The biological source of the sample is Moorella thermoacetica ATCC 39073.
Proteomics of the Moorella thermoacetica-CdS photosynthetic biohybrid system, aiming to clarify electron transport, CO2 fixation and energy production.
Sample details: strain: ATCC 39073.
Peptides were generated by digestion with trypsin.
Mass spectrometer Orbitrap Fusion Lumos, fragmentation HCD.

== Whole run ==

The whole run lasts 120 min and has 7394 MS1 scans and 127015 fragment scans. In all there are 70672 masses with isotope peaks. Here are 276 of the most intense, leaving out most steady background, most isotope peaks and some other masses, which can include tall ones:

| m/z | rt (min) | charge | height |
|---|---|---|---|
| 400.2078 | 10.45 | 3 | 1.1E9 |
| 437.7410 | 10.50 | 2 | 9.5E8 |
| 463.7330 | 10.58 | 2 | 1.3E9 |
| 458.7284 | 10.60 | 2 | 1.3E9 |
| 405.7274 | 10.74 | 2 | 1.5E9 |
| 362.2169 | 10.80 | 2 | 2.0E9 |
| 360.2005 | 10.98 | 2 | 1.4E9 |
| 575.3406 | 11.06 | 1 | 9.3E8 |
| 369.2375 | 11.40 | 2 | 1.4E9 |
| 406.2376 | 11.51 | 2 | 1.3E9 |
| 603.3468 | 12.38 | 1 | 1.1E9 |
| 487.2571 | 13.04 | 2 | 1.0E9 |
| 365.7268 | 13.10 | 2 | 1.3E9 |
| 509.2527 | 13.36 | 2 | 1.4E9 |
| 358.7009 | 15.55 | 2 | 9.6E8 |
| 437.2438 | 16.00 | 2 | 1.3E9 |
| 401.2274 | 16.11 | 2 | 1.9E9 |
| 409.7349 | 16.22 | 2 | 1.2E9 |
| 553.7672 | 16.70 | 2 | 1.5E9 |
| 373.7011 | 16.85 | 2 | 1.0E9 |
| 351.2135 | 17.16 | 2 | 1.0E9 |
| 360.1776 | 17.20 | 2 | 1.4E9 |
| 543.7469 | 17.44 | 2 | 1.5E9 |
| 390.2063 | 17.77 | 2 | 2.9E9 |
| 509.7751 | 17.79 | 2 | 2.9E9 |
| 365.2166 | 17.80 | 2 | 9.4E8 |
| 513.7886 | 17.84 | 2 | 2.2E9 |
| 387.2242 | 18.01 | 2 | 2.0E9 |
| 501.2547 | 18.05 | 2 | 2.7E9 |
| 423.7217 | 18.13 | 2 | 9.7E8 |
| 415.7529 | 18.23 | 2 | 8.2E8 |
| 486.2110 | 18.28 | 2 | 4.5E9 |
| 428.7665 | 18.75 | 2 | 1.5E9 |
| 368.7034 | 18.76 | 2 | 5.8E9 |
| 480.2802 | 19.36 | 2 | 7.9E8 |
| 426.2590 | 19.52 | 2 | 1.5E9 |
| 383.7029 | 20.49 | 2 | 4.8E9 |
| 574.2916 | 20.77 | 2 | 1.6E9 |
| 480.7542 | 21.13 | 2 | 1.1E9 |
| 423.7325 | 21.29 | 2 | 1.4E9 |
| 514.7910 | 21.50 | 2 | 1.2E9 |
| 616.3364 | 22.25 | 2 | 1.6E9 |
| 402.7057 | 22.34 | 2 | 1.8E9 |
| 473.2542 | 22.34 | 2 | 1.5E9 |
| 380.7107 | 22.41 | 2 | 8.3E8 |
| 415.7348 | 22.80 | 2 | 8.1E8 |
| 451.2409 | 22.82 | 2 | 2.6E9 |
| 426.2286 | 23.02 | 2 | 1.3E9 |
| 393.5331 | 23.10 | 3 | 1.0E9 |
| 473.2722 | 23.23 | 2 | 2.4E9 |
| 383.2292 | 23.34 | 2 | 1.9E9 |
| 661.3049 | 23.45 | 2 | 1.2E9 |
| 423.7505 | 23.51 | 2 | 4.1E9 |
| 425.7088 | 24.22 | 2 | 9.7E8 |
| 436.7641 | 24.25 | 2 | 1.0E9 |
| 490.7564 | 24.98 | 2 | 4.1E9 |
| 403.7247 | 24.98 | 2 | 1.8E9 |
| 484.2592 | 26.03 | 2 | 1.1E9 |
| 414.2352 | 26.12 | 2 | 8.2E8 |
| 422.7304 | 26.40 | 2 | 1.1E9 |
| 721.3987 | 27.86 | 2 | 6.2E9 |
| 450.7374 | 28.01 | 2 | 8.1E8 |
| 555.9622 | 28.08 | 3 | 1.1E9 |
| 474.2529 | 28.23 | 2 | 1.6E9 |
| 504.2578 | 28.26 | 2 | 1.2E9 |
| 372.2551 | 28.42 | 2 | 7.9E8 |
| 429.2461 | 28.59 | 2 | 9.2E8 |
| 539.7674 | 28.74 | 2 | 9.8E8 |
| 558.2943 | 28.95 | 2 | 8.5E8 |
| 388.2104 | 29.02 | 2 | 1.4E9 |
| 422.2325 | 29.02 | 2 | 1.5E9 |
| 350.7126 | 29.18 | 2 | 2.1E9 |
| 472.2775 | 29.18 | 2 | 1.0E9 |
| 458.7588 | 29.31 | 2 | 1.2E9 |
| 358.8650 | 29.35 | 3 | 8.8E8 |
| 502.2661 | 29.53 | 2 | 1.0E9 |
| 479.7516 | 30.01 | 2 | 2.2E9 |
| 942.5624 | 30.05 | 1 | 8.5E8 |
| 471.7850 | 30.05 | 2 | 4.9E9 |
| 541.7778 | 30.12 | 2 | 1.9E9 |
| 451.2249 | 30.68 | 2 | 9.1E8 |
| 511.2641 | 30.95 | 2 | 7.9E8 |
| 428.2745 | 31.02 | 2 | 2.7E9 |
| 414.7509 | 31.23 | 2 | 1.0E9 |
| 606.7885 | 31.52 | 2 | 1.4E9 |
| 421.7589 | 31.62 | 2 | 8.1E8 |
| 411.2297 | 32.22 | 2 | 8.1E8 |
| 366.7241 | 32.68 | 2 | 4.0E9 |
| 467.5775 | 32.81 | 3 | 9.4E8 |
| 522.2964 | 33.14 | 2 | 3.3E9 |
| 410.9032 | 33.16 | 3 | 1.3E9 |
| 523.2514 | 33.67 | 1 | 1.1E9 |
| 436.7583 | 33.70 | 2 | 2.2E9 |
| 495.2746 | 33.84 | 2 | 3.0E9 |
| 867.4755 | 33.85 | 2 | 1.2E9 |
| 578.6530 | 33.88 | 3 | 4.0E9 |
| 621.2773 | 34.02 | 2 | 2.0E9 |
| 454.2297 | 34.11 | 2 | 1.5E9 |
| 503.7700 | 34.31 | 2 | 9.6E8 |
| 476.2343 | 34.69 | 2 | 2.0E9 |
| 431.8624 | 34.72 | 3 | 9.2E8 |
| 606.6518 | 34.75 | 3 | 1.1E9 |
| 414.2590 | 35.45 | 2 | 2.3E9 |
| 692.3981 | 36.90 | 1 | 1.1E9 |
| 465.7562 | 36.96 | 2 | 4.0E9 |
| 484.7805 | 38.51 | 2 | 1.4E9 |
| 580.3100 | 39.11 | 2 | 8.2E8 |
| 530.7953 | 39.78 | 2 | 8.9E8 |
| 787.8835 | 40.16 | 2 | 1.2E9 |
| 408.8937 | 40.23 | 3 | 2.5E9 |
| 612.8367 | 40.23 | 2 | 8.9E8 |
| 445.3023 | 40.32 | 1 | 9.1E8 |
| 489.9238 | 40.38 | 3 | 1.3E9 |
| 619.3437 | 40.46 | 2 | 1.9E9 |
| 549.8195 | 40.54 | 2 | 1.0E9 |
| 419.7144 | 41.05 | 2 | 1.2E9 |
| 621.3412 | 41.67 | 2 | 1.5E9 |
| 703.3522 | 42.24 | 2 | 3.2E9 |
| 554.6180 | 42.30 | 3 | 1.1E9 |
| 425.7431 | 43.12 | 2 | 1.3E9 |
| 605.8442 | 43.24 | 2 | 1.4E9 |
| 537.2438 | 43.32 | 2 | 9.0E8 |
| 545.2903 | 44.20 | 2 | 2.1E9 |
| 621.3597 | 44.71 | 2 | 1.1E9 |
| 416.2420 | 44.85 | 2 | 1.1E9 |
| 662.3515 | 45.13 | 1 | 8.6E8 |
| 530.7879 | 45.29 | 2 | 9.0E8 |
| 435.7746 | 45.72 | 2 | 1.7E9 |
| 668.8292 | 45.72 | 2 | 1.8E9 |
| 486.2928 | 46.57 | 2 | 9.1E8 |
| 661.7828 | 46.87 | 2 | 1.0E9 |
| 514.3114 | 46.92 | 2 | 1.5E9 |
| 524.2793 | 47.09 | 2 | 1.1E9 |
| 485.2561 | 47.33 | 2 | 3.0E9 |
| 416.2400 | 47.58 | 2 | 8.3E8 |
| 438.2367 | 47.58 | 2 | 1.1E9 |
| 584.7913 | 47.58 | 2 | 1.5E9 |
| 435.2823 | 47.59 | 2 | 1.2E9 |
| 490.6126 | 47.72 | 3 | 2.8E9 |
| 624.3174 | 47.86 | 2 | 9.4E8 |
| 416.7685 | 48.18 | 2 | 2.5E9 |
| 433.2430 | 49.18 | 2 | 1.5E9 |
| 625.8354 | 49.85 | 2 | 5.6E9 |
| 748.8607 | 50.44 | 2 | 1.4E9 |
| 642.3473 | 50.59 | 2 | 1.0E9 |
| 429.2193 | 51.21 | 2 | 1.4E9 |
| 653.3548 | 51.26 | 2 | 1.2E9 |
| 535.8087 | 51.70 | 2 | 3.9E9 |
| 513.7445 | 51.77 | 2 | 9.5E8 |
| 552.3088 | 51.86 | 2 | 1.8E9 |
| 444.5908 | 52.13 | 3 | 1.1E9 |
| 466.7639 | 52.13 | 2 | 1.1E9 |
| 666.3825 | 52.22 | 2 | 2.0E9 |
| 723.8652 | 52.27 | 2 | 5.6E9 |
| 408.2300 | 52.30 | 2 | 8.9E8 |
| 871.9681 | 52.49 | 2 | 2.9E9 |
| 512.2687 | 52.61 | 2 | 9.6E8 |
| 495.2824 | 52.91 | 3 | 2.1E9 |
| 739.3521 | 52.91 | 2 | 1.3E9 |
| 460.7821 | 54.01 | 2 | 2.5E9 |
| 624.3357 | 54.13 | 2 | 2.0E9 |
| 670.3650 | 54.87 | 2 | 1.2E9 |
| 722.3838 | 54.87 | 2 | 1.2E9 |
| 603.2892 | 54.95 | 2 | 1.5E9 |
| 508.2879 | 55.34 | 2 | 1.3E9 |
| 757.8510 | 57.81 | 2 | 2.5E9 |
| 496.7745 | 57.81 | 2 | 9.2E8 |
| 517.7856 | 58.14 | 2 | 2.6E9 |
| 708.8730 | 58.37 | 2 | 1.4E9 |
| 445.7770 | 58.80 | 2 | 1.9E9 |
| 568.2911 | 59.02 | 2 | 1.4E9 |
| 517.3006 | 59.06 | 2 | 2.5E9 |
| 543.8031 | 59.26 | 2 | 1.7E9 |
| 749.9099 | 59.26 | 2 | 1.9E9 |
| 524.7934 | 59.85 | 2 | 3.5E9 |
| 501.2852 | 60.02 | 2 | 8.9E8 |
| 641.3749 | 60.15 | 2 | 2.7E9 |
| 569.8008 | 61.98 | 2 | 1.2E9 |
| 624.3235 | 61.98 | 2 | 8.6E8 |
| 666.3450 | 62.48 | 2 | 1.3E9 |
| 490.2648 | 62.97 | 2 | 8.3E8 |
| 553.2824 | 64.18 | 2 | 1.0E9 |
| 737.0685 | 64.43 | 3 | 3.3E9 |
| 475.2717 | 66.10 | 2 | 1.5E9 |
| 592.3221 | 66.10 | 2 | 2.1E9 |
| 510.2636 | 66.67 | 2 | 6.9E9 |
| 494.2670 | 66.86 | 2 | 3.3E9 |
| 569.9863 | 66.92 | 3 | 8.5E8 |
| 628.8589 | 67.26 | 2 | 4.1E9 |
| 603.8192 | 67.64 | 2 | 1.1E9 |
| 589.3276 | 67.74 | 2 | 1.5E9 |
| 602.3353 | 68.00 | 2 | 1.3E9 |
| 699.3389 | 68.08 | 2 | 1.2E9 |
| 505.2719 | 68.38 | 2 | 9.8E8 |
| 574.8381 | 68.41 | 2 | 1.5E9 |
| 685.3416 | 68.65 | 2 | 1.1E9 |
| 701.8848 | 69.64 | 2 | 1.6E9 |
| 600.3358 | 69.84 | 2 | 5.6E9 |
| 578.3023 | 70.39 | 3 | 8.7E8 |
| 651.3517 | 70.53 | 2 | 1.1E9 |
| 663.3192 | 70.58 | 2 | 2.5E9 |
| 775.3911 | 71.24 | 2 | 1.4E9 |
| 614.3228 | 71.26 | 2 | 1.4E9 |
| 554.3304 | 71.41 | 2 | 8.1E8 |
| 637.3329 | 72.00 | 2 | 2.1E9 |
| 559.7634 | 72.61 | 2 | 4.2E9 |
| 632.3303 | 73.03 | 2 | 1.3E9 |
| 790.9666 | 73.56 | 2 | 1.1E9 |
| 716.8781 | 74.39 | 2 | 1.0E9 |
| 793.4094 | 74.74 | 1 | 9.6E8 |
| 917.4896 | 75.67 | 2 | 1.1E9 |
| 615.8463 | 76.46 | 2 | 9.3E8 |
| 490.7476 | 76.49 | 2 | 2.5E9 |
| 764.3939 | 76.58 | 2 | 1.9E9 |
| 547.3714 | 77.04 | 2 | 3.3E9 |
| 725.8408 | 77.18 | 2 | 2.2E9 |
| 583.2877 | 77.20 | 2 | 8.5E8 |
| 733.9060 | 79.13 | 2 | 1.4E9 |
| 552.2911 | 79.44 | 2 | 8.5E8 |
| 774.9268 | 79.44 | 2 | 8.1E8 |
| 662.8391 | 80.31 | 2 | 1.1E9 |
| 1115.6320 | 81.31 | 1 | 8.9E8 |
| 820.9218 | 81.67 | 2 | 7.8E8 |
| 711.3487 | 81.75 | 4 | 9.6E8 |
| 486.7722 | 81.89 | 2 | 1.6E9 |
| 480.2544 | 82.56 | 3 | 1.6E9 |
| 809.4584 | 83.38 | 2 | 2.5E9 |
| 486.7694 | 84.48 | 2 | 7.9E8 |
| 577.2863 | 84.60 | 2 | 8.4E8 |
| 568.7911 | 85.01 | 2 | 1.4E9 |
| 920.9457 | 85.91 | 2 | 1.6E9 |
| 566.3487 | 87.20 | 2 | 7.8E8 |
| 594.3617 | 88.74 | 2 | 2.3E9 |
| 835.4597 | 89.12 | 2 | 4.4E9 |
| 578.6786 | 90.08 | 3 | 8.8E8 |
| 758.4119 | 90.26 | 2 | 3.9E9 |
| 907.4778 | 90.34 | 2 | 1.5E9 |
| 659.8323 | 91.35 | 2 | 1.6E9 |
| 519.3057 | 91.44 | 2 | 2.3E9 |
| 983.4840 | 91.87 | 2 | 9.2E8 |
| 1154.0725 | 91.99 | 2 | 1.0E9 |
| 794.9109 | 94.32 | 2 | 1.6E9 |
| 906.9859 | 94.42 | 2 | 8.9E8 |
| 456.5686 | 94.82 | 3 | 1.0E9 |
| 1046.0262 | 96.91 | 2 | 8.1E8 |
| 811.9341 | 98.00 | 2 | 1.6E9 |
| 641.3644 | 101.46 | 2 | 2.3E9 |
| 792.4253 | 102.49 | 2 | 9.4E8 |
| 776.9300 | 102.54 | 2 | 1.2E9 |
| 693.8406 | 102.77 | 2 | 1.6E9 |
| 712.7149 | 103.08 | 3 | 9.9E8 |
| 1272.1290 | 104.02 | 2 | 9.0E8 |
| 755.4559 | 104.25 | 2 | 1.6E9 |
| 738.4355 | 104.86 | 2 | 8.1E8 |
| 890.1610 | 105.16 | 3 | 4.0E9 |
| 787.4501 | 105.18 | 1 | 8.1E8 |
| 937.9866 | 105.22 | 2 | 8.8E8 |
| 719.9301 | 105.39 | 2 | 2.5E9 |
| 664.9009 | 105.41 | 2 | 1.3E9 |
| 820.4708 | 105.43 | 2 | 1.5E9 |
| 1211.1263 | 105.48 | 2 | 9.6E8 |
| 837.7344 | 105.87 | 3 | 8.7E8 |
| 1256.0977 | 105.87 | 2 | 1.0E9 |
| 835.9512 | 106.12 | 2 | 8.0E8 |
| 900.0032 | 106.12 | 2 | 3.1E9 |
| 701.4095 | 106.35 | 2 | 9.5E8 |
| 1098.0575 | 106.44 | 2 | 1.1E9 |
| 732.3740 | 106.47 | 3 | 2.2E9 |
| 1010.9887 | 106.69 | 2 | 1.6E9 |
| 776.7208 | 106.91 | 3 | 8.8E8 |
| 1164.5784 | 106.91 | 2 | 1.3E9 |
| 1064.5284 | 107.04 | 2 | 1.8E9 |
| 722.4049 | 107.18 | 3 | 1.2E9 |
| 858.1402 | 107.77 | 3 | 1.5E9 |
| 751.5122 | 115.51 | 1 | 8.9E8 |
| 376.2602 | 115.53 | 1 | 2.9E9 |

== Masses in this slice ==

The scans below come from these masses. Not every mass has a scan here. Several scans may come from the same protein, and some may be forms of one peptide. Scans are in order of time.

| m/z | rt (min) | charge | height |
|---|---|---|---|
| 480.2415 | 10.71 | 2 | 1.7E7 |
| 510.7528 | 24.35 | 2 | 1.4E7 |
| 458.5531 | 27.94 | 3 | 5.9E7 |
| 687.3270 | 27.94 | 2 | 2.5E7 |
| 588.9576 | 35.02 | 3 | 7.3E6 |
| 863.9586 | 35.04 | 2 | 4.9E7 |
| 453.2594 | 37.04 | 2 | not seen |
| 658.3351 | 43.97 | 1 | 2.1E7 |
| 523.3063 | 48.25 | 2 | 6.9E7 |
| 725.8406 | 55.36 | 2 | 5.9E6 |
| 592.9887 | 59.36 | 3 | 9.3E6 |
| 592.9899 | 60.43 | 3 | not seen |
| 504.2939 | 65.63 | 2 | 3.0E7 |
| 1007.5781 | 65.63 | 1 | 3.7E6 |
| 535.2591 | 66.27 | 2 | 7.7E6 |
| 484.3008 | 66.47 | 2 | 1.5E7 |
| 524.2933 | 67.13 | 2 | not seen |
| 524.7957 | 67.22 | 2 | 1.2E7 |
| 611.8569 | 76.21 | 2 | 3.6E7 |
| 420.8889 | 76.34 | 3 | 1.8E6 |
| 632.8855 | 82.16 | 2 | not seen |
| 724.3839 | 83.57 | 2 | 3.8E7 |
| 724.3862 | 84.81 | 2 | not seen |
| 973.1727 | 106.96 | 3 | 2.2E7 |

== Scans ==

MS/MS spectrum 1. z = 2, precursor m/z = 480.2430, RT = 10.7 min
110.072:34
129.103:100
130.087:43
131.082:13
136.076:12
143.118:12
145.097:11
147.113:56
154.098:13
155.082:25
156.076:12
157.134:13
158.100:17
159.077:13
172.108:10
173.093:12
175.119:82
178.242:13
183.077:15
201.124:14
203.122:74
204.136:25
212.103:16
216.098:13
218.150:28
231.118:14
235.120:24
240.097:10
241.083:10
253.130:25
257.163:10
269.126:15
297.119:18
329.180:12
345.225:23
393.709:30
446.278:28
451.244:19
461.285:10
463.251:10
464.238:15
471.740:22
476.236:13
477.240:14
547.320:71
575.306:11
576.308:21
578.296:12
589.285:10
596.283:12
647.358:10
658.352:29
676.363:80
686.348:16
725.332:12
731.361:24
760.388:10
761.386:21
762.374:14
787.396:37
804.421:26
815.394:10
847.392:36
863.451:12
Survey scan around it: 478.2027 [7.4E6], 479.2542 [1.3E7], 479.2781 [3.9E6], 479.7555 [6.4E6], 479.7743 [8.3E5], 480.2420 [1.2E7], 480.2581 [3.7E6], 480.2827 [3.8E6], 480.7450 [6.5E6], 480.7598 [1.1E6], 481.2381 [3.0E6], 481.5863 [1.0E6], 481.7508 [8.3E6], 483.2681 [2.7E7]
Annotated peaks: 129.103 [y1-18], 130.087 [y1-17], 147.113 [y1], 172.108 [a2], 183.077 [b2-17], 201.124 [y2-17], 218.150 [y2], 240.097 [b3-17], 297.119 [b4-17], 329.180 [y3-18], 476.236 [y4], 575.306 [y5], 760.388 [y8]
Candidate sequences:
1) QAGGAVEEAK: secure, 99%

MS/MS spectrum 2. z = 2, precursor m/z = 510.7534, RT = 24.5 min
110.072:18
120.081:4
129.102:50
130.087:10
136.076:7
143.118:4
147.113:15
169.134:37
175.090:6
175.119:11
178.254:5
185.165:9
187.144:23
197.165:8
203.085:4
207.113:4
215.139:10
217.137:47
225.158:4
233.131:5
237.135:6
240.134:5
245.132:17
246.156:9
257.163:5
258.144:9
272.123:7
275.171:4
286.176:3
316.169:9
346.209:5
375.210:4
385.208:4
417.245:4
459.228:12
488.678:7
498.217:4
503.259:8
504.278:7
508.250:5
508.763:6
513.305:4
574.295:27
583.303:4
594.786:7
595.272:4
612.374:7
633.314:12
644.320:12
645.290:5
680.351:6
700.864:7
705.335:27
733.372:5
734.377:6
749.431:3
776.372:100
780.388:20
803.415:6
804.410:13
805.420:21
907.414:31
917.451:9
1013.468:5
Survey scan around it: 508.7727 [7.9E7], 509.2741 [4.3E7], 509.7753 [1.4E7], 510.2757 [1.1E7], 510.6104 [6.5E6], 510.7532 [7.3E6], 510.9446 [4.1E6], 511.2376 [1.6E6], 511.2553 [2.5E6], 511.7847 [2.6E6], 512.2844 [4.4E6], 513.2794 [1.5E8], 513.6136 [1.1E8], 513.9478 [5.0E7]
Annotated peaks: 175.119 [y1], 217.137 [a2], 245.132 [b2], 246.156 [y2], 316.169 [b3], 503.259 [y4], 574.295 [y5], 705.335 [y6], 776.372 [y7], 907.414 [y8]
Candidate sequences:
1) IMAMAQEAR: secure, 99%
Probably co-isolated: KLVGDVHFESAAQK (3+), giving 147.113 [y1], 275.171 [y2], 346.209 [y3], 417.245 [y4], 504.278 [y5], 513.305 [b5], 612.374 [b6], 749.431 [b7], 780.388 [y7], 917.451 [y8]

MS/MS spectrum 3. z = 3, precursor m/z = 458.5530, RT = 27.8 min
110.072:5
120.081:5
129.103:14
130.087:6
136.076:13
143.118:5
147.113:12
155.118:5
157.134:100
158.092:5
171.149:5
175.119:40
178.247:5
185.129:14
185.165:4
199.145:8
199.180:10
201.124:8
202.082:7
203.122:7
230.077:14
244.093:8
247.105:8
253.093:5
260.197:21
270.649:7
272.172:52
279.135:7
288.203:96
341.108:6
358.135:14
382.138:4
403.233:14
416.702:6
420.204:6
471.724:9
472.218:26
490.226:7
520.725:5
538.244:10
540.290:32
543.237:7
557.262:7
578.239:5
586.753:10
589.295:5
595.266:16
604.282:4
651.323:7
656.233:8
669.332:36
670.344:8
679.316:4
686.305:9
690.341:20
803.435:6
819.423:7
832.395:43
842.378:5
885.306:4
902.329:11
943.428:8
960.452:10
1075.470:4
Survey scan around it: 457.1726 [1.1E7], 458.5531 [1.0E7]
Annotated peaks: 110.072 [H immonium], 136.076 [Y immonium], 157.134 [a2], 158.092 [y1-17], 175.119 [y1], 185.129 [b2], 202.082 [internal ND-28], 230.077 [internal ND], 244.093 [internal DQ], 253.093 [internal HD], 270.649 [y4^2], 288.203 [y2], 358.135 [internal NDQ], 382.138 [internal EHD], 403.233 [y3], 416.702 [y6^2], 471.724 [y7-18^2], 472.218 [y7-17^2], 538.244 [y8^2], 540.290 [y4], 586.753 [y9-17^2], 595.266 [y9^2], 651.323 [y5-18], 669.332 [y5], 832.395 [y6], 943.428 [y7-17], 960.452 [y7]
Candidate sequences:
1) AINDQYEHDIR: secure, 99%

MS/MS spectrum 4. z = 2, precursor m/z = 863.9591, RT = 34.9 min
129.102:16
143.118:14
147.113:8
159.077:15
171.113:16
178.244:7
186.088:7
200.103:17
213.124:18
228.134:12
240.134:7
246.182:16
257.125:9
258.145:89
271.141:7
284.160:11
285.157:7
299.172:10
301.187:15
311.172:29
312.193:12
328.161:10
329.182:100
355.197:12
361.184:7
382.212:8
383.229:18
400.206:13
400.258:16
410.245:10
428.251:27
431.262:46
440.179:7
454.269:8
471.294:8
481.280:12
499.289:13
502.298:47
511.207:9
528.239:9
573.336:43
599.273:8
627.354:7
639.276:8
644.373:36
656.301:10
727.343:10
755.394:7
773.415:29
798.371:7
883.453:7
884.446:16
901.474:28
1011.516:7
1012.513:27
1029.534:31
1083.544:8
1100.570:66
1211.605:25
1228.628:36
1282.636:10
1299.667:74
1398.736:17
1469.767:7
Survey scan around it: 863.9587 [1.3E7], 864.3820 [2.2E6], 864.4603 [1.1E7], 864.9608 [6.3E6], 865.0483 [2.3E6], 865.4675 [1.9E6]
Annotated peaks: 129.102 [y1-18], 143.118 [internal VA-28], 147.113 [y1], 159.077 [b2], 171.113 [internal VA], 186.088 [internal GQ], 200.103 [internal AQ], 228.134 [internal QV], 240.134 [b3-18], 246.182 [y2], 257.125 [internal QQ], 258.145 [b3], 271.141 [internal AQA], 285.157 [internal GQV], 299.172 [internal VAQ], 301.187 [a4], 311.172 [b4-18], 328.161 [internal QAQ], 329.182 [b4], 400.258 [a5], 428.251 [b5], 431.262 [y4], 471.294 [a6], 481.280 [b6-18], 499.289 [b6], 502.298 [y5], 573.336 [y6], 644.373 [y7], 773.415 [y8], 884.446 [y9-17], 901.474 [y9], 1011.516 [y10-18], 1012.513 [y10-17], 1029.534 [y10], 1083.544 [b11], 1100.570 [y11], 1211.605 [y12-17], 1228.628 [y12], 1282.636 [y13-17], 1299.667 [y13], 1398.736 [y14], 1469.767 [y15]
Candidate sequences:
1) TGVAVAQAQQEAAAGQVK: secure, 99%

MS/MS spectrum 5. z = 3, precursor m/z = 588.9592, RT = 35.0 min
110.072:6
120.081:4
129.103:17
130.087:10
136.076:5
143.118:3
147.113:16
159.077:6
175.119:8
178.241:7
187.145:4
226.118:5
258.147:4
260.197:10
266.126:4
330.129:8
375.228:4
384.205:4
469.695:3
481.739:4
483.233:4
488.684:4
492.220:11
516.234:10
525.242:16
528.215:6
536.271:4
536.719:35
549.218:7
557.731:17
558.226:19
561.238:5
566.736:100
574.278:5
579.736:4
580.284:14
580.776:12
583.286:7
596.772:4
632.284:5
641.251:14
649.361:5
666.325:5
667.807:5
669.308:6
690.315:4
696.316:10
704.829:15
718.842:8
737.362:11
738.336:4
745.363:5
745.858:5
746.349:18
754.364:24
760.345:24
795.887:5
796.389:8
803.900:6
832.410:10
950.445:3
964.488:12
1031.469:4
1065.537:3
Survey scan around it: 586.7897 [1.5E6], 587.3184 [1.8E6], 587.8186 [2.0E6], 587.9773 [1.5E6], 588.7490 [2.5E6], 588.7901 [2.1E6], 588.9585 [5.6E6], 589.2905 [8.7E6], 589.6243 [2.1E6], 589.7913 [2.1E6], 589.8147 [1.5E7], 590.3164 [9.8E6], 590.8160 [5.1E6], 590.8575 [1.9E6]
Annotated peaks: 129.103 [y1-18], 130.087 [y1-17], 147.113 [y1], 159.077 [b2], 258.147 [b3], 525.242 [y10-18^2], 536.271 [y16^3], 583.286 [precursor-17^3], 669.308 [y13^2], 718.842 [y14^2], 745.363 [y15-18^2], 745.858 [y15-17^2], 754.364 [y15^2], 803.900 [y16^2], 832.410 [y17^2]
Candidate sequences:
1) TGVAVAQAQQEAAAGQVK with a calcium ion in place of two protons (+37.947 Da) (unlocalised): uncertain, 40%

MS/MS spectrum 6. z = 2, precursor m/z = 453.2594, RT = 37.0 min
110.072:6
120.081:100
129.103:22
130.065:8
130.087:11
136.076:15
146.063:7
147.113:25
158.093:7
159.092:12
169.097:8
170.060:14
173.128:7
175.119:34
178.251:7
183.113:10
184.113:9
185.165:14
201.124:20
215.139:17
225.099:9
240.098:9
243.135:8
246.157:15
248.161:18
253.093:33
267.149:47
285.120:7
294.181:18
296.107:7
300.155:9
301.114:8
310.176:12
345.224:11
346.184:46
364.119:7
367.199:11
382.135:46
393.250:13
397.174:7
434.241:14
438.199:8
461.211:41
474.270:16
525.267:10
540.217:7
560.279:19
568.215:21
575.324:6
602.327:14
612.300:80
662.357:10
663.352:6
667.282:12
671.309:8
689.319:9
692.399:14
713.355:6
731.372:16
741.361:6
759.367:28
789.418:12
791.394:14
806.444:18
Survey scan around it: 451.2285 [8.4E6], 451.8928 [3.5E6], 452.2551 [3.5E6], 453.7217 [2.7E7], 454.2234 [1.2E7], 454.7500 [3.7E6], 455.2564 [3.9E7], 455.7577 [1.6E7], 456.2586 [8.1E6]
Annotated peaks: 120.081 [F immonium], 129.103 [y1-18], 130.087 [y1-17], 147.113 [y1], 294.181 [y2], 393.250 [y3], 692.399 [y6], 789.418 [y7-17], 806.444 [y7]
Candidate sequences:
1) VNGEIVFK: favoured, 65%
2) VNGELVFK: outside chance, 35%
Probably co-isolated: DHEWVEVDGNR (3+), giving 175.119 [y1], 253.093 [b2], 346.184 [y3], 382.135 [b3], 461.211 [y4], 560.279 [y5], 568.215 [b4], 667.282 [b5], 689.319 [y6]

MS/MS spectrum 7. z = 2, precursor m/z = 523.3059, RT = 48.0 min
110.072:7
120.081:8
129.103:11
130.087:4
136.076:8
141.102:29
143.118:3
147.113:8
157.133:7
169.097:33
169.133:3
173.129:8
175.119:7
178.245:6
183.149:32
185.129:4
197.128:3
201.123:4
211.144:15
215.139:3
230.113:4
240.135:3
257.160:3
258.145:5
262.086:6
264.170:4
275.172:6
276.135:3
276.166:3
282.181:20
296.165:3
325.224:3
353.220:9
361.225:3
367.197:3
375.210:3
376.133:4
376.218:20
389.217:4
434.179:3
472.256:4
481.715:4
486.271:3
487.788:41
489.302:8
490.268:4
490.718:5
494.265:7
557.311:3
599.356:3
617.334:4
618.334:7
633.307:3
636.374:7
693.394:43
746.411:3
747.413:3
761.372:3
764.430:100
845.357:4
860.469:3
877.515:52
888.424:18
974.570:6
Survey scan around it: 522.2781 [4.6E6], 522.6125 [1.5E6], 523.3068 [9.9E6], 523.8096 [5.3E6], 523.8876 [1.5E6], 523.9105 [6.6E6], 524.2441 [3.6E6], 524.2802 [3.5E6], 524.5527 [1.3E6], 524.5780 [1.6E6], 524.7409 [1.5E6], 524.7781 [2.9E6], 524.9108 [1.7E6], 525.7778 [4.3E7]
Annotated peaks: 120.081 [F immonium], 129.103 [y1-18], 130.087 [y1-17], 141.102 [a2], 147.113 [y1], 157.133 [internal IA-28], 169.097 [b2], 183.149 [internal PI-28], 185.129 [internal IA], 197.128 [internal IT-18], 211.144 [internal PI], 215.139 [internal IT], 230.113 [internal TQ], 257.160 [y2-18], 258.145 [y2-17], 264.170 [b3-18], 275.172 [y2], 276.135 [internal AGF], 282.181 [b3], 325.224 [a4], 353.220 [b4], 376.218 [y3], 389.217 [internal IAGF], 486.271 [internal PIAGF], 487.788 [y9^2], 489.302 [y4], 490.268 [internal FITQ], 557.311 [b6], 599.356 [internal PIAGFI], 636.374 [y5], 693.394 [y6], 764.430 [y7], 877.515 [y8], 974.570 [y9]
Candidate sequences:
1) APIAGFITQK: secure, 99%

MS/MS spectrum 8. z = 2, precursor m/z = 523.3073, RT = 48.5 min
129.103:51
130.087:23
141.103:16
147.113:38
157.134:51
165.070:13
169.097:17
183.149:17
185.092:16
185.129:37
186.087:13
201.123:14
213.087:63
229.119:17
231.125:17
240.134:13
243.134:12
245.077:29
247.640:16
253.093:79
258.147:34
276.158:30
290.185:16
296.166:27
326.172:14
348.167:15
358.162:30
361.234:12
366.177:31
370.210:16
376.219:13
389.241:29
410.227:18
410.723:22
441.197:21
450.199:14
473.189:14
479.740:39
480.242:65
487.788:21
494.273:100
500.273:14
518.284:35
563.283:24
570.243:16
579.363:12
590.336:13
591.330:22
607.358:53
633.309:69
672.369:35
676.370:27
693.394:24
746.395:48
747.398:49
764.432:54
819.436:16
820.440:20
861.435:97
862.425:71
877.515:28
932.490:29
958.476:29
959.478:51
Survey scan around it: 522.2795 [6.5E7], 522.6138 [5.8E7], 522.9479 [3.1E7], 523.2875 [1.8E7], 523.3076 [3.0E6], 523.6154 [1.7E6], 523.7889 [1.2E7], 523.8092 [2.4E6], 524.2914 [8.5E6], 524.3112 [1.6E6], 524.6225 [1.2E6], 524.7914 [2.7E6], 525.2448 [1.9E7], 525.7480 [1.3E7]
Same precursor as scan 7. Recurring here: that scan's b2, y1, y3, y6, y7, y8 and y9^2.
Annotated peaks: 129.103 [y1-18], 130.087 [y1-17], 141.103 [a2], 147.113 [y1], 169.097 [b2], 258.147 [y2-17], 376.219 [y3], 487.788 [y9^2], 676.370 [y6-17], 693.394 [y6], 747.398 [y7-17], 764.432 [y7], 877.515 [y8]
Candidate sequences:
1) APIAGFITQK: secure, 99%
Probably co-isolated: LKHDIPDLDELEK (3+), giving 276.158 [y2], 389.241 [y3], 494.273 [b4], 518.284 [y4], 607.358 [b5], 633.309 [y5], 746.395 [y6], 819.436 [b7], 958.476 [y8]

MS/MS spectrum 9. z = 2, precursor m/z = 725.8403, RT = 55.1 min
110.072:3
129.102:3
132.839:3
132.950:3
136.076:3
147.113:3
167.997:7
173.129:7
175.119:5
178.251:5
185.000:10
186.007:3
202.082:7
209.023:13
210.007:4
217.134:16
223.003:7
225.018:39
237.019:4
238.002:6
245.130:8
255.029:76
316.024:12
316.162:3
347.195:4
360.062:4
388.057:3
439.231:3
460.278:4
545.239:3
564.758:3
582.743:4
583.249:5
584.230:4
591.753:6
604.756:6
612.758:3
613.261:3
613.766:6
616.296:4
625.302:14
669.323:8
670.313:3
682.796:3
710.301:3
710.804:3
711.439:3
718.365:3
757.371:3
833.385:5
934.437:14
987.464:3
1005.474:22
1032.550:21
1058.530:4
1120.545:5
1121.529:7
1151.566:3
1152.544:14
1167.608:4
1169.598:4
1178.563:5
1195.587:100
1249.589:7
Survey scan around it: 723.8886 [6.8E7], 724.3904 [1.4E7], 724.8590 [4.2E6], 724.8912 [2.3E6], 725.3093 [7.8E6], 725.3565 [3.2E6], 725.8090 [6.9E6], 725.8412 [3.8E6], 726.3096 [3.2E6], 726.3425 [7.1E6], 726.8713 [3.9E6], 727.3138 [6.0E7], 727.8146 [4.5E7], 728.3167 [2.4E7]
Annotated peaks: 129.102 [y1-18], 147.113 [y1], 202.082 [b2], 347.195 [y3], 460.278 [y4], 616.296 [y11-18^2], 625.302 [y11^2], 718.365 [y6], 833.385 [y7], 934.437 [y8], 987.464 [y9-18], 1005.474 [y9], 1152.544 [y10], 1249.589 [y11]
Candidate sequences:
1) SNPFATDEELAEK: secure, 99%

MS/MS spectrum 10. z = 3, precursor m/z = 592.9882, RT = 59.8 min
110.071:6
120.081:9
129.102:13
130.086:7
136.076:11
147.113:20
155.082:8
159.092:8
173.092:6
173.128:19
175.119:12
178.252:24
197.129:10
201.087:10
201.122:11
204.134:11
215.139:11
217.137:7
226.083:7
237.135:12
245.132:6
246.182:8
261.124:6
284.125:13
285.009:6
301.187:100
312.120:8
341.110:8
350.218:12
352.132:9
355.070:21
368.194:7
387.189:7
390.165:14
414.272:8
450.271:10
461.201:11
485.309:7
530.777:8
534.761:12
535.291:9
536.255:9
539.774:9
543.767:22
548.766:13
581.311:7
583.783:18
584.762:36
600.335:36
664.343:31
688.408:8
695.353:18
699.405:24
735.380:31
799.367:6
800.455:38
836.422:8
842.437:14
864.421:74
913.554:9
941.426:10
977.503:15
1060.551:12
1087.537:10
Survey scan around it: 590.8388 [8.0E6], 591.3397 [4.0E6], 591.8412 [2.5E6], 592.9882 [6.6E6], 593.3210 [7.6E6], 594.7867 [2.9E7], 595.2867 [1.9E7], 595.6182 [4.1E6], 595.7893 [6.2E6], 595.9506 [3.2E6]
Annotated peaks: 110.071 [H immonium], 129.102 [y1-18], 130.086 [y1-17], 147.113 [y1], 155.082 [internal PG], 173.092 [internal EA-28], 173.128 [internal TV-28], 197.129 [internal IT-18], 201.087 [internal EA], 201.122 [internal TV], 204.134 [y2], 215.139 [internal IT], 237.135 [b2], 301.187 [y3], 350.218 [b3], 368.194 [b7^2], 387.189 [internal TVDA], 414.272 [y4], 485.309 [y5], 530.777 [b10-18^2], 539.774 [b10^2], 600.335 [y6], 664.343 [b6], 699.405 [y7], 735.380 [b7], 800.455 [y8], 836.422 [a8], 864.421 [b8], 977.503 [b9], 1060.551 [b10-18]
Candidate sequences:
1) VHLGQEAEITVDALPGK: secure, 99%
Probably co-isolated: ENDMNMFGVK (2+), giving 246.182 [y2], 450.271 [y4], 581.311 [y5], 695.353 [y6], 941.426 [y8]

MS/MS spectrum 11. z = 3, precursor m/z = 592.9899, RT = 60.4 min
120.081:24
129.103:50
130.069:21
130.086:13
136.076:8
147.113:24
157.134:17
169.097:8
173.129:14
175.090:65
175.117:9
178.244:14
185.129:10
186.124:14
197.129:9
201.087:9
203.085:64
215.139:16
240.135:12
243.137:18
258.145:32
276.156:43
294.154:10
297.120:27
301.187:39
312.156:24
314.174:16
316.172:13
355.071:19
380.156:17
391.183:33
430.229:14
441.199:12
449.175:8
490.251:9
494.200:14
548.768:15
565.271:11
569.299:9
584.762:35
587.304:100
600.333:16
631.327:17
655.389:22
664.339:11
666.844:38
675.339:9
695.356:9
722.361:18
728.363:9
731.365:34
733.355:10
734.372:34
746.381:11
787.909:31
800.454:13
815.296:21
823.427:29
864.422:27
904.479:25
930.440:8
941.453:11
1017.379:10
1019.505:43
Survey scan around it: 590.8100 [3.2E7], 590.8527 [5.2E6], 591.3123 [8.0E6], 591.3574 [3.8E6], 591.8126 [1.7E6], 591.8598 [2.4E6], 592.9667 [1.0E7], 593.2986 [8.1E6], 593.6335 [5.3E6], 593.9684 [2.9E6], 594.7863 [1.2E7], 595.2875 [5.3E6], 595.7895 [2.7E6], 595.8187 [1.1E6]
Same precursor as scan 10. Shared peaks include that scan's b6, b8, y1, y3, y6 and y8.
Annotated peaks: 129.103 [y1-18], 130.086 [y1-17], 147.113 [y1], 186.124 [y2-18], 301.187 [y3], 600.333 [y6], 664.339 [b6], 800.454 [y8], 864.422 [b8]
Candidate sequences:
1) VHLGQEAEITVDALPGK: probable, 90%

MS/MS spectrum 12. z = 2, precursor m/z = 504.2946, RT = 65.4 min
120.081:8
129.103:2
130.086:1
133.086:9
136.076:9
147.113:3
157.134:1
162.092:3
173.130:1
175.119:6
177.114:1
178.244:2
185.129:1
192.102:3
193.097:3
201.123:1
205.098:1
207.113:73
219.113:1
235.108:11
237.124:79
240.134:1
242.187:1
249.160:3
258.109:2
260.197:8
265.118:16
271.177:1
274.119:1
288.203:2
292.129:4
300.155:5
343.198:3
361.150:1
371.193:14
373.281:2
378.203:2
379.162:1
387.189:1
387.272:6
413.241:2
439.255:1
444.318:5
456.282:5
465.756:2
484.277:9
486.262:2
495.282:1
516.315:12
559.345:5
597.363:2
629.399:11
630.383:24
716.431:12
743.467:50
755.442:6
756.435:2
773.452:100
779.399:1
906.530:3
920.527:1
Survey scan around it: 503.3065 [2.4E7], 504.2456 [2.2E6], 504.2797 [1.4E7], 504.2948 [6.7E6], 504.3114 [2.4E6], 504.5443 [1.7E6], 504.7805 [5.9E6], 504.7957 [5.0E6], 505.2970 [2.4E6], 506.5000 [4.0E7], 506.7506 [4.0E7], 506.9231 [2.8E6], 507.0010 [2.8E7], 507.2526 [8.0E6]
Annotated peaks: 129.103 [y1-18], 130.086 [y1-17], 136.076 [Y immonium], 147.113 [y1], 237.124 [a2], 242.187 [y2-18], 258.109 [internal ADA], 260.197 [y2], 265.118 [b2], 300.155 [internal LAD], 371.193 [internal LADA], 373.281 [y3], 378.203 [b3], 413.241 [internal DAIL], 444.318 [y4], 495.282 [precursor-18^2], 559.345 [y5], 630.383 [y6], 743.467 [y7], 906.530 [y8]
Candidate sequences:
1) TYLADAILK: secure, 99%
Probably co-isolated: SFGSLEVLR (2+), giving 175.119 [y1], 235.108 [b2], 288.203 [y2], 292.129 [b3], 379.162 [b4], 387.272 [y3], 516.315 [y4], 629.399 [y5], 716.431 [y6], 773.452 [y7], 920.527 [y8]

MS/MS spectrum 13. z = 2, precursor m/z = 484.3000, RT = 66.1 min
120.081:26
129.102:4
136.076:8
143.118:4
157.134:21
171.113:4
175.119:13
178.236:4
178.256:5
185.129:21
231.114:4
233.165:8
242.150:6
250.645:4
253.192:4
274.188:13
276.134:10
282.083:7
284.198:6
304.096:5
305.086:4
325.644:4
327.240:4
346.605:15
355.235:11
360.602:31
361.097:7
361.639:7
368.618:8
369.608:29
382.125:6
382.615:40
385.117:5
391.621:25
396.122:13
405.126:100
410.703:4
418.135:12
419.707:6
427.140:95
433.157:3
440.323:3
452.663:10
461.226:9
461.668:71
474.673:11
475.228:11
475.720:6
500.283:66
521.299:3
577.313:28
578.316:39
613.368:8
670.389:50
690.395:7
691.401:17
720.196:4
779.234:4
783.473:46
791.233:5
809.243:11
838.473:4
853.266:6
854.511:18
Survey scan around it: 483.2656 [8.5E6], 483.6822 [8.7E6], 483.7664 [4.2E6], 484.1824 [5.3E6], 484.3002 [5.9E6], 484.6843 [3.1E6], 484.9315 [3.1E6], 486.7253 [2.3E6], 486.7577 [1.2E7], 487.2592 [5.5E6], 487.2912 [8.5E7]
Annotated peaks: 157.134 [a2], 175.119 [y1], 185.129 [b2], 242.150 [internal ALG], 250.645 [y4^2], 274.188 [y2], 284.198 [internal LGI], 327.240 [a4], 355.235 [b4], 500.283 [y4], 613.368 [y5], 670.389 [y6], 783.473 [y7], 854.511 [y8]
Candidate sequences:
1) LALGIPEVR: secure, 99%

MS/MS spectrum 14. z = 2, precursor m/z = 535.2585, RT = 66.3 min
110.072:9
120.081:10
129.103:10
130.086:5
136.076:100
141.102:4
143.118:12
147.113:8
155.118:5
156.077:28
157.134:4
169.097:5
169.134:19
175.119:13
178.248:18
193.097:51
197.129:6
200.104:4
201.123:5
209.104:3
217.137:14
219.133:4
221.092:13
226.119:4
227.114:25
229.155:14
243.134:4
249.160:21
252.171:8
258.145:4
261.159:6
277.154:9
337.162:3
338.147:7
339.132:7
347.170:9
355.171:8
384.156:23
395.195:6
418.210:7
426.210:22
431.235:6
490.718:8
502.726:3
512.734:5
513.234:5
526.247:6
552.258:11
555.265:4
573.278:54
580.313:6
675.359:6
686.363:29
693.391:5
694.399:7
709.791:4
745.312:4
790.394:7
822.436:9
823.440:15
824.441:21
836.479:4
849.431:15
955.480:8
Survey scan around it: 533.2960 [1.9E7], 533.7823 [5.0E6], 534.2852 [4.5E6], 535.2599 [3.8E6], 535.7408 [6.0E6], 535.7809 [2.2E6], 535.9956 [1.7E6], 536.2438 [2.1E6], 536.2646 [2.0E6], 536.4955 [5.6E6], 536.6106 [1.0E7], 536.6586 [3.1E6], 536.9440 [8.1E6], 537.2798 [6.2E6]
Annotated peaks: 110.072 [H immonium], 120.081 [F immonium], 136.076 [Y immonium], 156.077 [y1], 193.097 [a2], 200.104 [internal AQ], 209.104 [y2-18], 221.092 [b2], 227.114 [y2], 249.160 [internal YL-28], 261.159 [internal LF], 277.154 [internal YL], 337.162 [y3-18], 338.147 [y3-17], 347.170 [internal FAQ], 355.171 [y3], 384.156 [b3], 418.210 [internal FAQA], 426.210 [y4], 573.278 [y5], 686.363 [y6], 849.431 [y7]
Candidate sequences:
1) GYYLFAQAH: secure, 99%

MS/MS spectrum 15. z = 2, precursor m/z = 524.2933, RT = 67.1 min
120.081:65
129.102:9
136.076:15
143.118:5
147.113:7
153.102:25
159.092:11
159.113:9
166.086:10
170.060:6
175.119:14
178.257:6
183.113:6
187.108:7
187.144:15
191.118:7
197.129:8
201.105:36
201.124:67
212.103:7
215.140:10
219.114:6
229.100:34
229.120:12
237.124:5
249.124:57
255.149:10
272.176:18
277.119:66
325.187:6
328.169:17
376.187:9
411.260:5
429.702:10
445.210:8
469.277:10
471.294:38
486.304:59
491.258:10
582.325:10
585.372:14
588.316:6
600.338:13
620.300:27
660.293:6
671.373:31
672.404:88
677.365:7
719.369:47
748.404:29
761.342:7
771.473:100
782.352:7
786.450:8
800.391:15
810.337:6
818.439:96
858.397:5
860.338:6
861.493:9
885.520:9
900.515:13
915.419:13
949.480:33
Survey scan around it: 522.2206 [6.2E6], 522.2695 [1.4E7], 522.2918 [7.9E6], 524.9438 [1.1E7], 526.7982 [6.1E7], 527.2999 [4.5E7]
Annotated peaks: 120.081 [F immonium], 175.119 [y1], 249.124 [a2], 277.119 [b2], 376.187 [b3], 411.260 [internal VPTI], 445.210 [b4-18], 469.277 [y4-17], 486.304 [y4], 585.372 [y5], 672.404 [y6], 771.473 [y7], 900.515 [y8]
Candidate sequences:
1) FEVSVPTIR: secure, 99%
Probably co-isolated: DLFAEPNLK (2+), giving 147.113 [y1], 229.120 [b2], 471.294 [y4], 600.338 [y5], 671.373 [y6], 818.439 [y7]

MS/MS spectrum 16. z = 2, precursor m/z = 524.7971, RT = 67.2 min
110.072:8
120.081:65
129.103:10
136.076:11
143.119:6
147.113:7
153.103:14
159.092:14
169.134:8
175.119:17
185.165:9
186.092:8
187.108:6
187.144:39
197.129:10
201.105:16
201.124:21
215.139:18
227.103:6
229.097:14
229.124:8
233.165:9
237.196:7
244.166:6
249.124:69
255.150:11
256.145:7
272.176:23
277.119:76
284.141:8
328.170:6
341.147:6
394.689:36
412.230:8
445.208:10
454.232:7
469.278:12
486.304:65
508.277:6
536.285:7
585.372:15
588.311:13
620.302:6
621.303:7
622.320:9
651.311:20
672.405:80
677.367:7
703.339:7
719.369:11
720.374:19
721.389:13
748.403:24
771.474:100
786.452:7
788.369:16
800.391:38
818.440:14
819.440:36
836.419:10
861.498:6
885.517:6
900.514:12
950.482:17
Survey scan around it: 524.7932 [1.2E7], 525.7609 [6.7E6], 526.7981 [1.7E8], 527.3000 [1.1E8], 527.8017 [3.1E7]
Annotated peaks: 120.081 [F immonium], 169.134 [internal VP-28], 175.119 [y1], 187.108 [internal VS], 187.144 [internal TI-28], 197.129 [internal VP], 215.139 [internal TI], 249.124 [a2], 277.119 [b2], 445.208 [b4-18], 469.278 [y4-17], 486.304 [y4], 585.372 [y5], 672.405 [y6], 771.474 [y7], 900.514 [y8]
Candidate sequences:
1) FEVSVPTIR with an M+1 precursor: secure, 99%

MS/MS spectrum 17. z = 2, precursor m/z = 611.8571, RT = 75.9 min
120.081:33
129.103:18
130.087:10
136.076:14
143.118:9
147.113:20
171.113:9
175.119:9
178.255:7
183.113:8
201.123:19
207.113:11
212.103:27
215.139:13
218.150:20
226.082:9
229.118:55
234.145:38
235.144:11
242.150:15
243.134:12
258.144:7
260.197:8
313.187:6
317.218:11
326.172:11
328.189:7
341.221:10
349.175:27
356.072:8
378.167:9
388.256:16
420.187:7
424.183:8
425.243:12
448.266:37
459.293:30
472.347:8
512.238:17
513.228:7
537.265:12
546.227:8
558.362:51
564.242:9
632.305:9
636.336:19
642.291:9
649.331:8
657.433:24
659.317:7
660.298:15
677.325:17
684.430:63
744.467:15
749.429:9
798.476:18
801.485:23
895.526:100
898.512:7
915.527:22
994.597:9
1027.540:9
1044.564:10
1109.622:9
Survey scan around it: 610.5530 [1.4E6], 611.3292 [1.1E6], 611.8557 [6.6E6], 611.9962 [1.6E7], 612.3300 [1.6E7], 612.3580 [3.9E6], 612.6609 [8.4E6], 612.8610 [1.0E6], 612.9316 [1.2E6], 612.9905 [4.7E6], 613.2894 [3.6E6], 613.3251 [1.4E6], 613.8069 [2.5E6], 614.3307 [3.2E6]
Annotated peaks: 129.103 [y1-18], 130.087 [y1-17], 147.113 [y1], 201.123 [a2], 229.118 [b2], 260.197 [y2], 326.172 [internal PDL], 328.189 [b3], 424.183 [internal PNPD], 425.243 [b4], 448.266 [y8^2], 472.347 [y4], 537.265 [internal PNPDL], 636.336 [b6], 684.430 [y6], 798.476 [y7], 895.526 [y8], 994.597 [y9], 1109.622 [y10]
Candidate sequences:
1) IDVPNPDLVLK: secure, 99%

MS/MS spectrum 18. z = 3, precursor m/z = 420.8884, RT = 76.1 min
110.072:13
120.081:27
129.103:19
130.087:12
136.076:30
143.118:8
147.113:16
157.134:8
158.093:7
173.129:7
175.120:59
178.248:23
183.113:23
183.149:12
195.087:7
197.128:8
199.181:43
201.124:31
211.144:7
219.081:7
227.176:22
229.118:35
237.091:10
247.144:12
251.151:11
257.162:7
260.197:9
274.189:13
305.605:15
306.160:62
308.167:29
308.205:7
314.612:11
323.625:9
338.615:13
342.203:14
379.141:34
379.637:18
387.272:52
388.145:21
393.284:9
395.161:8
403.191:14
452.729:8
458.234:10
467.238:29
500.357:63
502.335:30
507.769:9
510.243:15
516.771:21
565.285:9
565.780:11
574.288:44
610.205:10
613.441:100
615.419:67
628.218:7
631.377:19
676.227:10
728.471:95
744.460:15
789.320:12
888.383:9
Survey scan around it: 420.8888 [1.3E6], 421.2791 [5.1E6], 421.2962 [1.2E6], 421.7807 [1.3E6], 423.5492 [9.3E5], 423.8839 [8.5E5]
Relative to scan 17, this peptide measures about 37.94 Da heavier. The peaks in common include scan 17's b2, y1 and y2. Moved by the same mass, divided by the ion's charge: scan 17's y8^2 to 467.238.
Annotated peaks: 129.103 [y1-18], 130.087 [y1-17], 147.113 [y1], 201.124 [a2], 229.118 [b2], 260.197 [y2], 458.234 [y8-18^2], 467.238 [y8^2], 507.769 [y9-18^2], 516.771 [y9^2], 565.285 [y10-18^2], 565.780 [y10-17^2], 574.288 [y10^2], 789.320 [b7]
Candidate sequences:
1) IDVPNPDLVLK with a calcium ion in place of two protons (+37.947 Da) (unlocalised): probable, 90%

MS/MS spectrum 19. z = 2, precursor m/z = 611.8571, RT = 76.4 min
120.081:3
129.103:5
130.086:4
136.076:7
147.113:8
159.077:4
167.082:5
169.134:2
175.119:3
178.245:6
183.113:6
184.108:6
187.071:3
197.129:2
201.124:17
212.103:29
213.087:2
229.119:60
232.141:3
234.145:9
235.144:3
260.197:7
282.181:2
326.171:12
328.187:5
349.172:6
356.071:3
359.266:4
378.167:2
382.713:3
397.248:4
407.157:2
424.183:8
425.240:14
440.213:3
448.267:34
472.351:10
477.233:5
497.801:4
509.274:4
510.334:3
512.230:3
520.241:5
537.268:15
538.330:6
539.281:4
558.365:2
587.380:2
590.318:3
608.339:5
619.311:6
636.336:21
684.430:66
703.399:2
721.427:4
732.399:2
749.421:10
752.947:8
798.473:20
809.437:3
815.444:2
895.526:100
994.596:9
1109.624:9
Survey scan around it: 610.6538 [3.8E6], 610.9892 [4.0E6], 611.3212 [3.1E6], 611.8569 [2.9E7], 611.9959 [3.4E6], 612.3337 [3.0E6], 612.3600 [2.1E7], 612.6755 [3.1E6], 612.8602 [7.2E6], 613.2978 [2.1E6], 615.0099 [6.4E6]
The same precursor as scan 17. The peaks in common include that scan's y2, y4, y6, y7, y8, y8^2, y9 and y10.
Annotated peaks: 129.103 [y1-18], 130.086 [y1-17], 147.113 [y1], 169.134 [internal VP-28], 184.108 [internal PN-28], 197.129 [internal VP], 201.124 [a2], 212.103 [internal PN], 213.087 [internal PD], 229.119 [b2], 260.197 [y2], 326.171 [internal PDL], 328.187 [b3], 359.266 [y3], 397.248 [a4], 424.183 [internal PNPD], 425.240 [b4], 440.213 [internal NPDL], 448.267 [y8^2], 472.351 [y4], 497.801 [y9^2], 537.268 [internal PNPDL], 539.281 [b5], 587.380 [y5], 608.339 [a6], 619.311 [b6-17], 636.336 [b6], 684.430 [y6], 798.473 [y7], 895.526 [y8], 994.596 [y9], 1109.624 [y10]
Candidate sequences:
1) IDVPNPDLVLK: secure, 99%

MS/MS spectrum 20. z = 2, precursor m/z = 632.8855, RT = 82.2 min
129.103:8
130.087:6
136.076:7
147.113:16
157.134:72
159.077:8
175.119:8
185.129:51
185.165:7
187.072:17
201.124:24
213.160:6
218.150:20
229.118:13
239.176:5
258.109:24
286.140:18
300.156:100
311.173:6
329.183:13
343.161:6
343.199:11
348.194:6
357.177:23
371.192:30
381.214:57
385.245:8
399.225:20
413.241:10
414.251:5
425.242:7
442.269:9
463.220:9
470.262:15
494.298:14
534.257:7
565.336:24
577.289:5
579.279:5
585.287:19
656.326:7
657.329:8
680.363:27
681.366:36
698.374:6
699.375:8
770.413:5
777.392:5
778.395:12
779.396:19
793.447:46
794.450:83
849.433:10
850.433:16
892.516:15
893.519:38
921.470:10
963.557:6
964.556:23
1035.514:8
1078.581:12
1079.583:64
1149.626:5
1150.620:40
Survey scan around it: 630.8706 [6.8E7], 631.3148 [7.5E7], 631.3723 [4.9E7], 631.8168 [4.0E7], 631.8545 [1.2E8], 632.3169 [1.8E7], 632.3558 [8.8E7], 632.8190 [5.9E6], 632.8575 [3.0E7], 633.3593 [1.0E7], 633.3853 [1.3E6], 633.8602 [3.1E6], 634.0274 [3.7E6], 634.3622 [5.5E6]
Annotated peaks: no ion series assigned
Candidate sequences: not identified
A peptide near this m/z would explain some peaks: IADAVLDAIYAK (2+), giving 147.113 [y1], 185.129 [b2], 218.150 [y2], 300.156 [b3], 371.192 [b4], 381.214 [y3], 470.262 [b5], 494.298 [y4], 565.336 [y5], 680.363 [y6], 698.374 [b7], 793.447 [y7], 892.516 [y8], 963.557 [y9], 1078.581 [y10]

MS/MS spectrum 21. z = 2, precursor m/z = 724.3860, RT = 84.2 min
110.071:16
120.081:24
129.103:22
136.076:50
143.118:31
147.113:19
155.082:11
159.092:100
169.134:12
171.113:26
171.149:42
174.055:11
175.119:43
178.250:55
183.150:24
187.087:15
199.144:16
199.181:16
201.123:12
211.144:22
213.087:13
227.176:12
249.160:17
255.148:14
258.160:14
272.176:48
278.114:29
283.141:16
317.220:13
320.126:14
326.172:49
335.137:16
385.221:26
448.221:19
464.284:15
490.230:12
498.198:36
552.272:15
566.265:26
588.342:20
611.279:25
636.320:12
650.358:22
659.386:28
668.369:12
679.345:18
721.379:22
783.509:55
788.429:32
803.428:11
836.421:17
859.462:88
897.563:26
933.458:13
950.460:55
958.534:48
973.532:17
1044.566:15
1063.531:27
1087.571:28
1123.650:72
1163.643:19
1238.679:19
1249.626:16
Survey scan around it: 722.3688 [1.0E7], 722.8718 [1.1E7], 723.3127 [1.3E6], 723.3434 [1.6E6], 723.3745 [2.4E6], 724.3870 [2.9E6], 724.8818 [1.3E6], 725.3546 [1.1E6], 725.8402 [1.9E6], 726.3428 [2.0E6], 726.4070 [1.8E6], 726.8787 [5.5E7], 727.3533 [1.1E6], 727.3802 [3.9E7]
Annotated peaks: 120.081 [F immonium], 129.103 [y1-18], 147.113 [y1], 159.092 [W immonium], 171.149 [a2], 199.144 [b2], 317.220 [y3], 385.221 [b3], 464.284 [y4], 650.358 [y6], 721.379 [y7], 836.421 [y8], 950.460 [y9], 1063.531 [y10], 1249.626 [y11]
Candidate sequences:
1) VVWINDAGEFAVK: secure, 99%

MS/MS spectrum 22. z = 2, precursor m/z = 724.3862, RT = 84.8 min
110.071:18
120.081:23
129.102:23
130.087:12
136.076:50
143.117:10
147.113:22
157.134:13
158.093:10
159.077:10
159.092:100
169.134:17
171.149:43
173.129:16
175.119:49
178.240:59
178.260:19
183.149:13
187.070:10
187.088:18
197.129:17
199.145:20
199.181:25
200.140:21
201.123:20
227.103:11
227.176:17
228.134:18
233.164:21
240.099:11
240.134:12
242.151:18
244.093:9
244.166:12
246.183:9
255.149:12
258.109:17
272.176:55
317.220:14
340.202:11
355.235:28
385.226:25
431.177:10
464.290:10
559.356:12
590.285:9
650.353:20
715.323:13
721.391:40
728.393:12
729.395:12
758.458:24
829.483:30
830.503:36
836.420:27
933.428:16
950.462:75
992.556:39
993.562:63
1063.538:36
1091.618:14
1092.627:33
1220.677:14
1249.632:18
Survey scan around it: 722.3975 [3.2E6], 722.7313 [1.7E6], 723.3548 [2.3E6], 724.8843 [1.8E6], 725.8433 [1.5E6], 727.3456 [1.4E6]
The same precursor as scan 21. Recurring here: scan 21's y3, y4, y6, y7, y8, y9, y10 and y11.
Annotated peaks: 120.081 [F immonium], 129.102 [y1-18], 130.087 [y1-17], 147.113 [y1], 159.092 [W immonium], 171.149 [a2], 199.145 [b2], 240.099 [internal AGE-18], 244.093 [internal DAG], 246.183 [y2], 258.109 [internal AGE], 317.220 [y3], 385.226 [b3], 464.290 [y4], 650.353 [y6], 721.391 [y7], 836.420 [y8], 933.428 [y9-17], 950.462 [y9], 1063.538 [y10], 1249.632 [y11]
Candidate sequences:
1) VVWINDAGEFAVK: secure, 99%
Probably co-isolated: LLQVYAGAASLIAR (2+), giving 175.119 [y1], 227.176 [b2], 355.235 [b3], 559.356 [y5], 758.458 [y8], 992.556 [y10]

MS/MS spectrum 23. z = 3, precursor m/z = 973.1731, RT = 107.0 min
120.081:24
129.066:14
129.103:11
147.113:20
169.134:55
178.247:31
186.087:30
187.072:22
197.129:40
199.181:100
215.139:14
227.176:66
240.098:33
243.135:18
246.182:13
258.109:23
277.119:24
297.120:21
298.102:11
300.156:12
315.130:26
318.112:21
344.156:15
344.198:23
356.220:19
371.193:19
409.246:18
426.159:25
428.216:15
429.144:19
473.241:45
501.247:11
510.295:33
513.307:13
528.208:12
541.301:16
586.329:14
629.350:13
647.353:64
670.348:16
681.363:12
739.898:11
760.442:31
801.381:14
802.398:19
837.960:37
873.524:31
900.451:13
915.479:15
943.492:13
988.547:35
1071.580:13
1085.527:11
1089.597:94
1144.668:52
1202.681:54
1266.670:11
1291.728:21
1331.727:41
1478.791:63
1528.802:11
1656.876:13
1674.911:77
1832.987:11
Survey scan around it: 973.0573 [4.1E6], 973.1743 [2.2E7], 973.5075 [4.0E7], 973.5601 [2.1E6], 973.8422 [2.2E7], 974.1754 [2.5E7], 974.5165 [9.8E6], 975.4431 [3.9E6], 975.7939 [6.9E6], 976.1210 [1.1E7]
Annotated peaks: 120.081 [F immonium], 129.066 [internal AG], 129.103 [y1-18], 147.113 [y1], 169.134 [internal PV-28], 186.087 [internal QG], 187.072 [internal GE], 197.129 [internal PV], 199.181 [a2], 215.139 [internal IT], 227.176 [b2], 240.098 [internal EQ-18], 243.135 [internal LE], 246.182 [y2], 258.109 [internal EQ], 277.119 [internal FE], 297.120 [internal EQG-18], 315.130 [internal EQG], 318.112 [internal GEM], 344.156 [internal NAGT], 344.198 [internal PVF], 356.220 [b3], 371.193 [internal LEQ], 409.246 [y3], 428.216 [internal LEQG], 473.241 [internal PVFE], 501.247 [internal HTYV], 510.295 [y4], 513.307 [a5], 541.301 [b5], 586.329 [internal PVFEI], 647.353 [y5], 670.348 [b6], 739.898 [y12^2], 760.442 [y6], 801.381 [b7], 837.960 [y14^2], 873.524 [y7], 900.451 [b8], 988.547 [y8], 1071.580 [y9-18], 1085.527 [b10], 1089.597 [y9], 1202.681 [y10], 1331.727 [y11], 1478.791 [y12], 1674.911 [y14], 1832.987 [y16]
Candidate sequences:
1) LLEQGEMVNAGTPVFEITDLLHTYVK: secure, 99%

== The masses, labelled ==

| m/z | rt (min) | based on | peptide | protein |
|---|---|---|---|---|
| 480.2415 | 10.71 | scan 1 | QAGGAVEEAK | Secretion protein HlyD (Q2RG24) |
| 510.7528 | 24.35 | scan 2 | IMAMAQEAR | Thioesterase domain-containing protein (Q2RJY0) |
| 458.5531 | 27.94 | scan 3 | AINDQYEHDIR | Secretion protein HlyD (Q2RG24) |
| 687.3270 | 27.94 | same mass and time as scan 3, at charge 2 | AINDQYEHDIR | Secretion protein HlyD (Q2RG24) |
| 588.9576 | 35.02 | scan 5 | TGVAVAQAQQEAAAGQVK, carrying a calcium ion in place of two protons (+37.947 Da) at an undetermined site (only a guess) | Secretion protein HlyD (Q2RG24), if the peptide is right |
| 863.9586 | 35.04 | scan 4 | TGVAVAQAQQEAAAGQVK | Secretion protein HlyD (Q2RG24) |
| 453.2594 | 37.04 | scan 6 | VNGEIVFK (I or L uncertain) | Thioesterase domain-containing protein (Q2RJY0) |
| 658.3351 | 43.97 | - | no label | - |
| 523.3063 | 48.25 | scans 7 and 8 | APIAGFITQK | Secretion protein HlyD (Q2RG24) |
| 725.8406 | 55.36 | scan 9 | SNPFATDEELAEK | Thioesterase domain-containing protein (Q2RJY0) |
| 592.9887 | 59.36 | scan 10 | VHLGQEAEITVDALPGK | Secretion protein HlyD (Q2RG24) |
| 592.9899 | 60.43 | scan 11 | VHLGQEAEITVDALPGK | Secretion protein HlyD (Q2RG24) |
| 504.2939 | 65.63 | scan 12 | TYLADAILK | Secretion protein HlyD (Q2RG24) |
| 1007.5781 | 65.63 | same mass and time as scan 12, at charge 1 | TYLADAILK | Secretion protein HlyD (Q2RG24) |
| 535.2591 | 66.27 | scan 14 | GYYLFAQAH | Thioesterase domain-containing protein (Q2RJY0) |
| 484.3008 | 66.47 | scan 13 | LALGIPEVR | Thioesterase domain-containing protein (Q2RJY0) |
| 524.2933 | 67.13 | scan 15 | FEVSVPTIR | Thioesterase domain-containing protein (Q2RJY0) |
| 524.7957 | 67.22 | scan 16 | FEVSVPTIR with an M+1 precursor | Thioesterase domain-containing protein (Q2RJY0) |
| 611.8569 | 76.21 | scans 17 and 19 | IDVPNPDLVLK | Secretion protein HlyD (Q2RG24) |
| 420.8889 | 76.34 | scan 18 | IDVPNPDLVLK and a calcium ion in place of two protons (+37.947 Da), position not fixed by the fragments | Secretion protein HlyD (Q2RG24) |
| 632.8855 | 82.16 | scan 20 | no label | - |
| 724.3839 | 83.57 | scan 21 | VVWINDAGEFAVK | Secretion protein HlyD (Q2RG24) |
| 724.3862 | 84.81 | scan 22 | VVWINDAGEFAVK | Secretion protein HlyD (Q2RG24) |
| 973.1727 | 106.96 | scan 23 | LLEQGEMVNAGTPVFEITDLLHTYVK | Secretion protein HlyD (Q2RG24) |

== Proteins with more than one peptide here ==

- Scans 1, 3, 4, 7, 8, 10, 11, 12, 17, 18, 19, 21, 22 and 23: 9 peptides of Secretion protein HlyD (Moth_2328, Q2RG24). These scans cover residues 238-310, 321-337, 343-355, 357-367 and 373-383 of its 398 residues. Scan 5 may belong here too.
- Scans 2, 6, 9, 13, 14, 15 and 16: 6 peptides of Thioesterase domain-containing protein (Moth_0943, Q2RJY0). These scans cover residues 21-42, 46-54, 57-65, 109-117 and 170-177 of its 194 residues.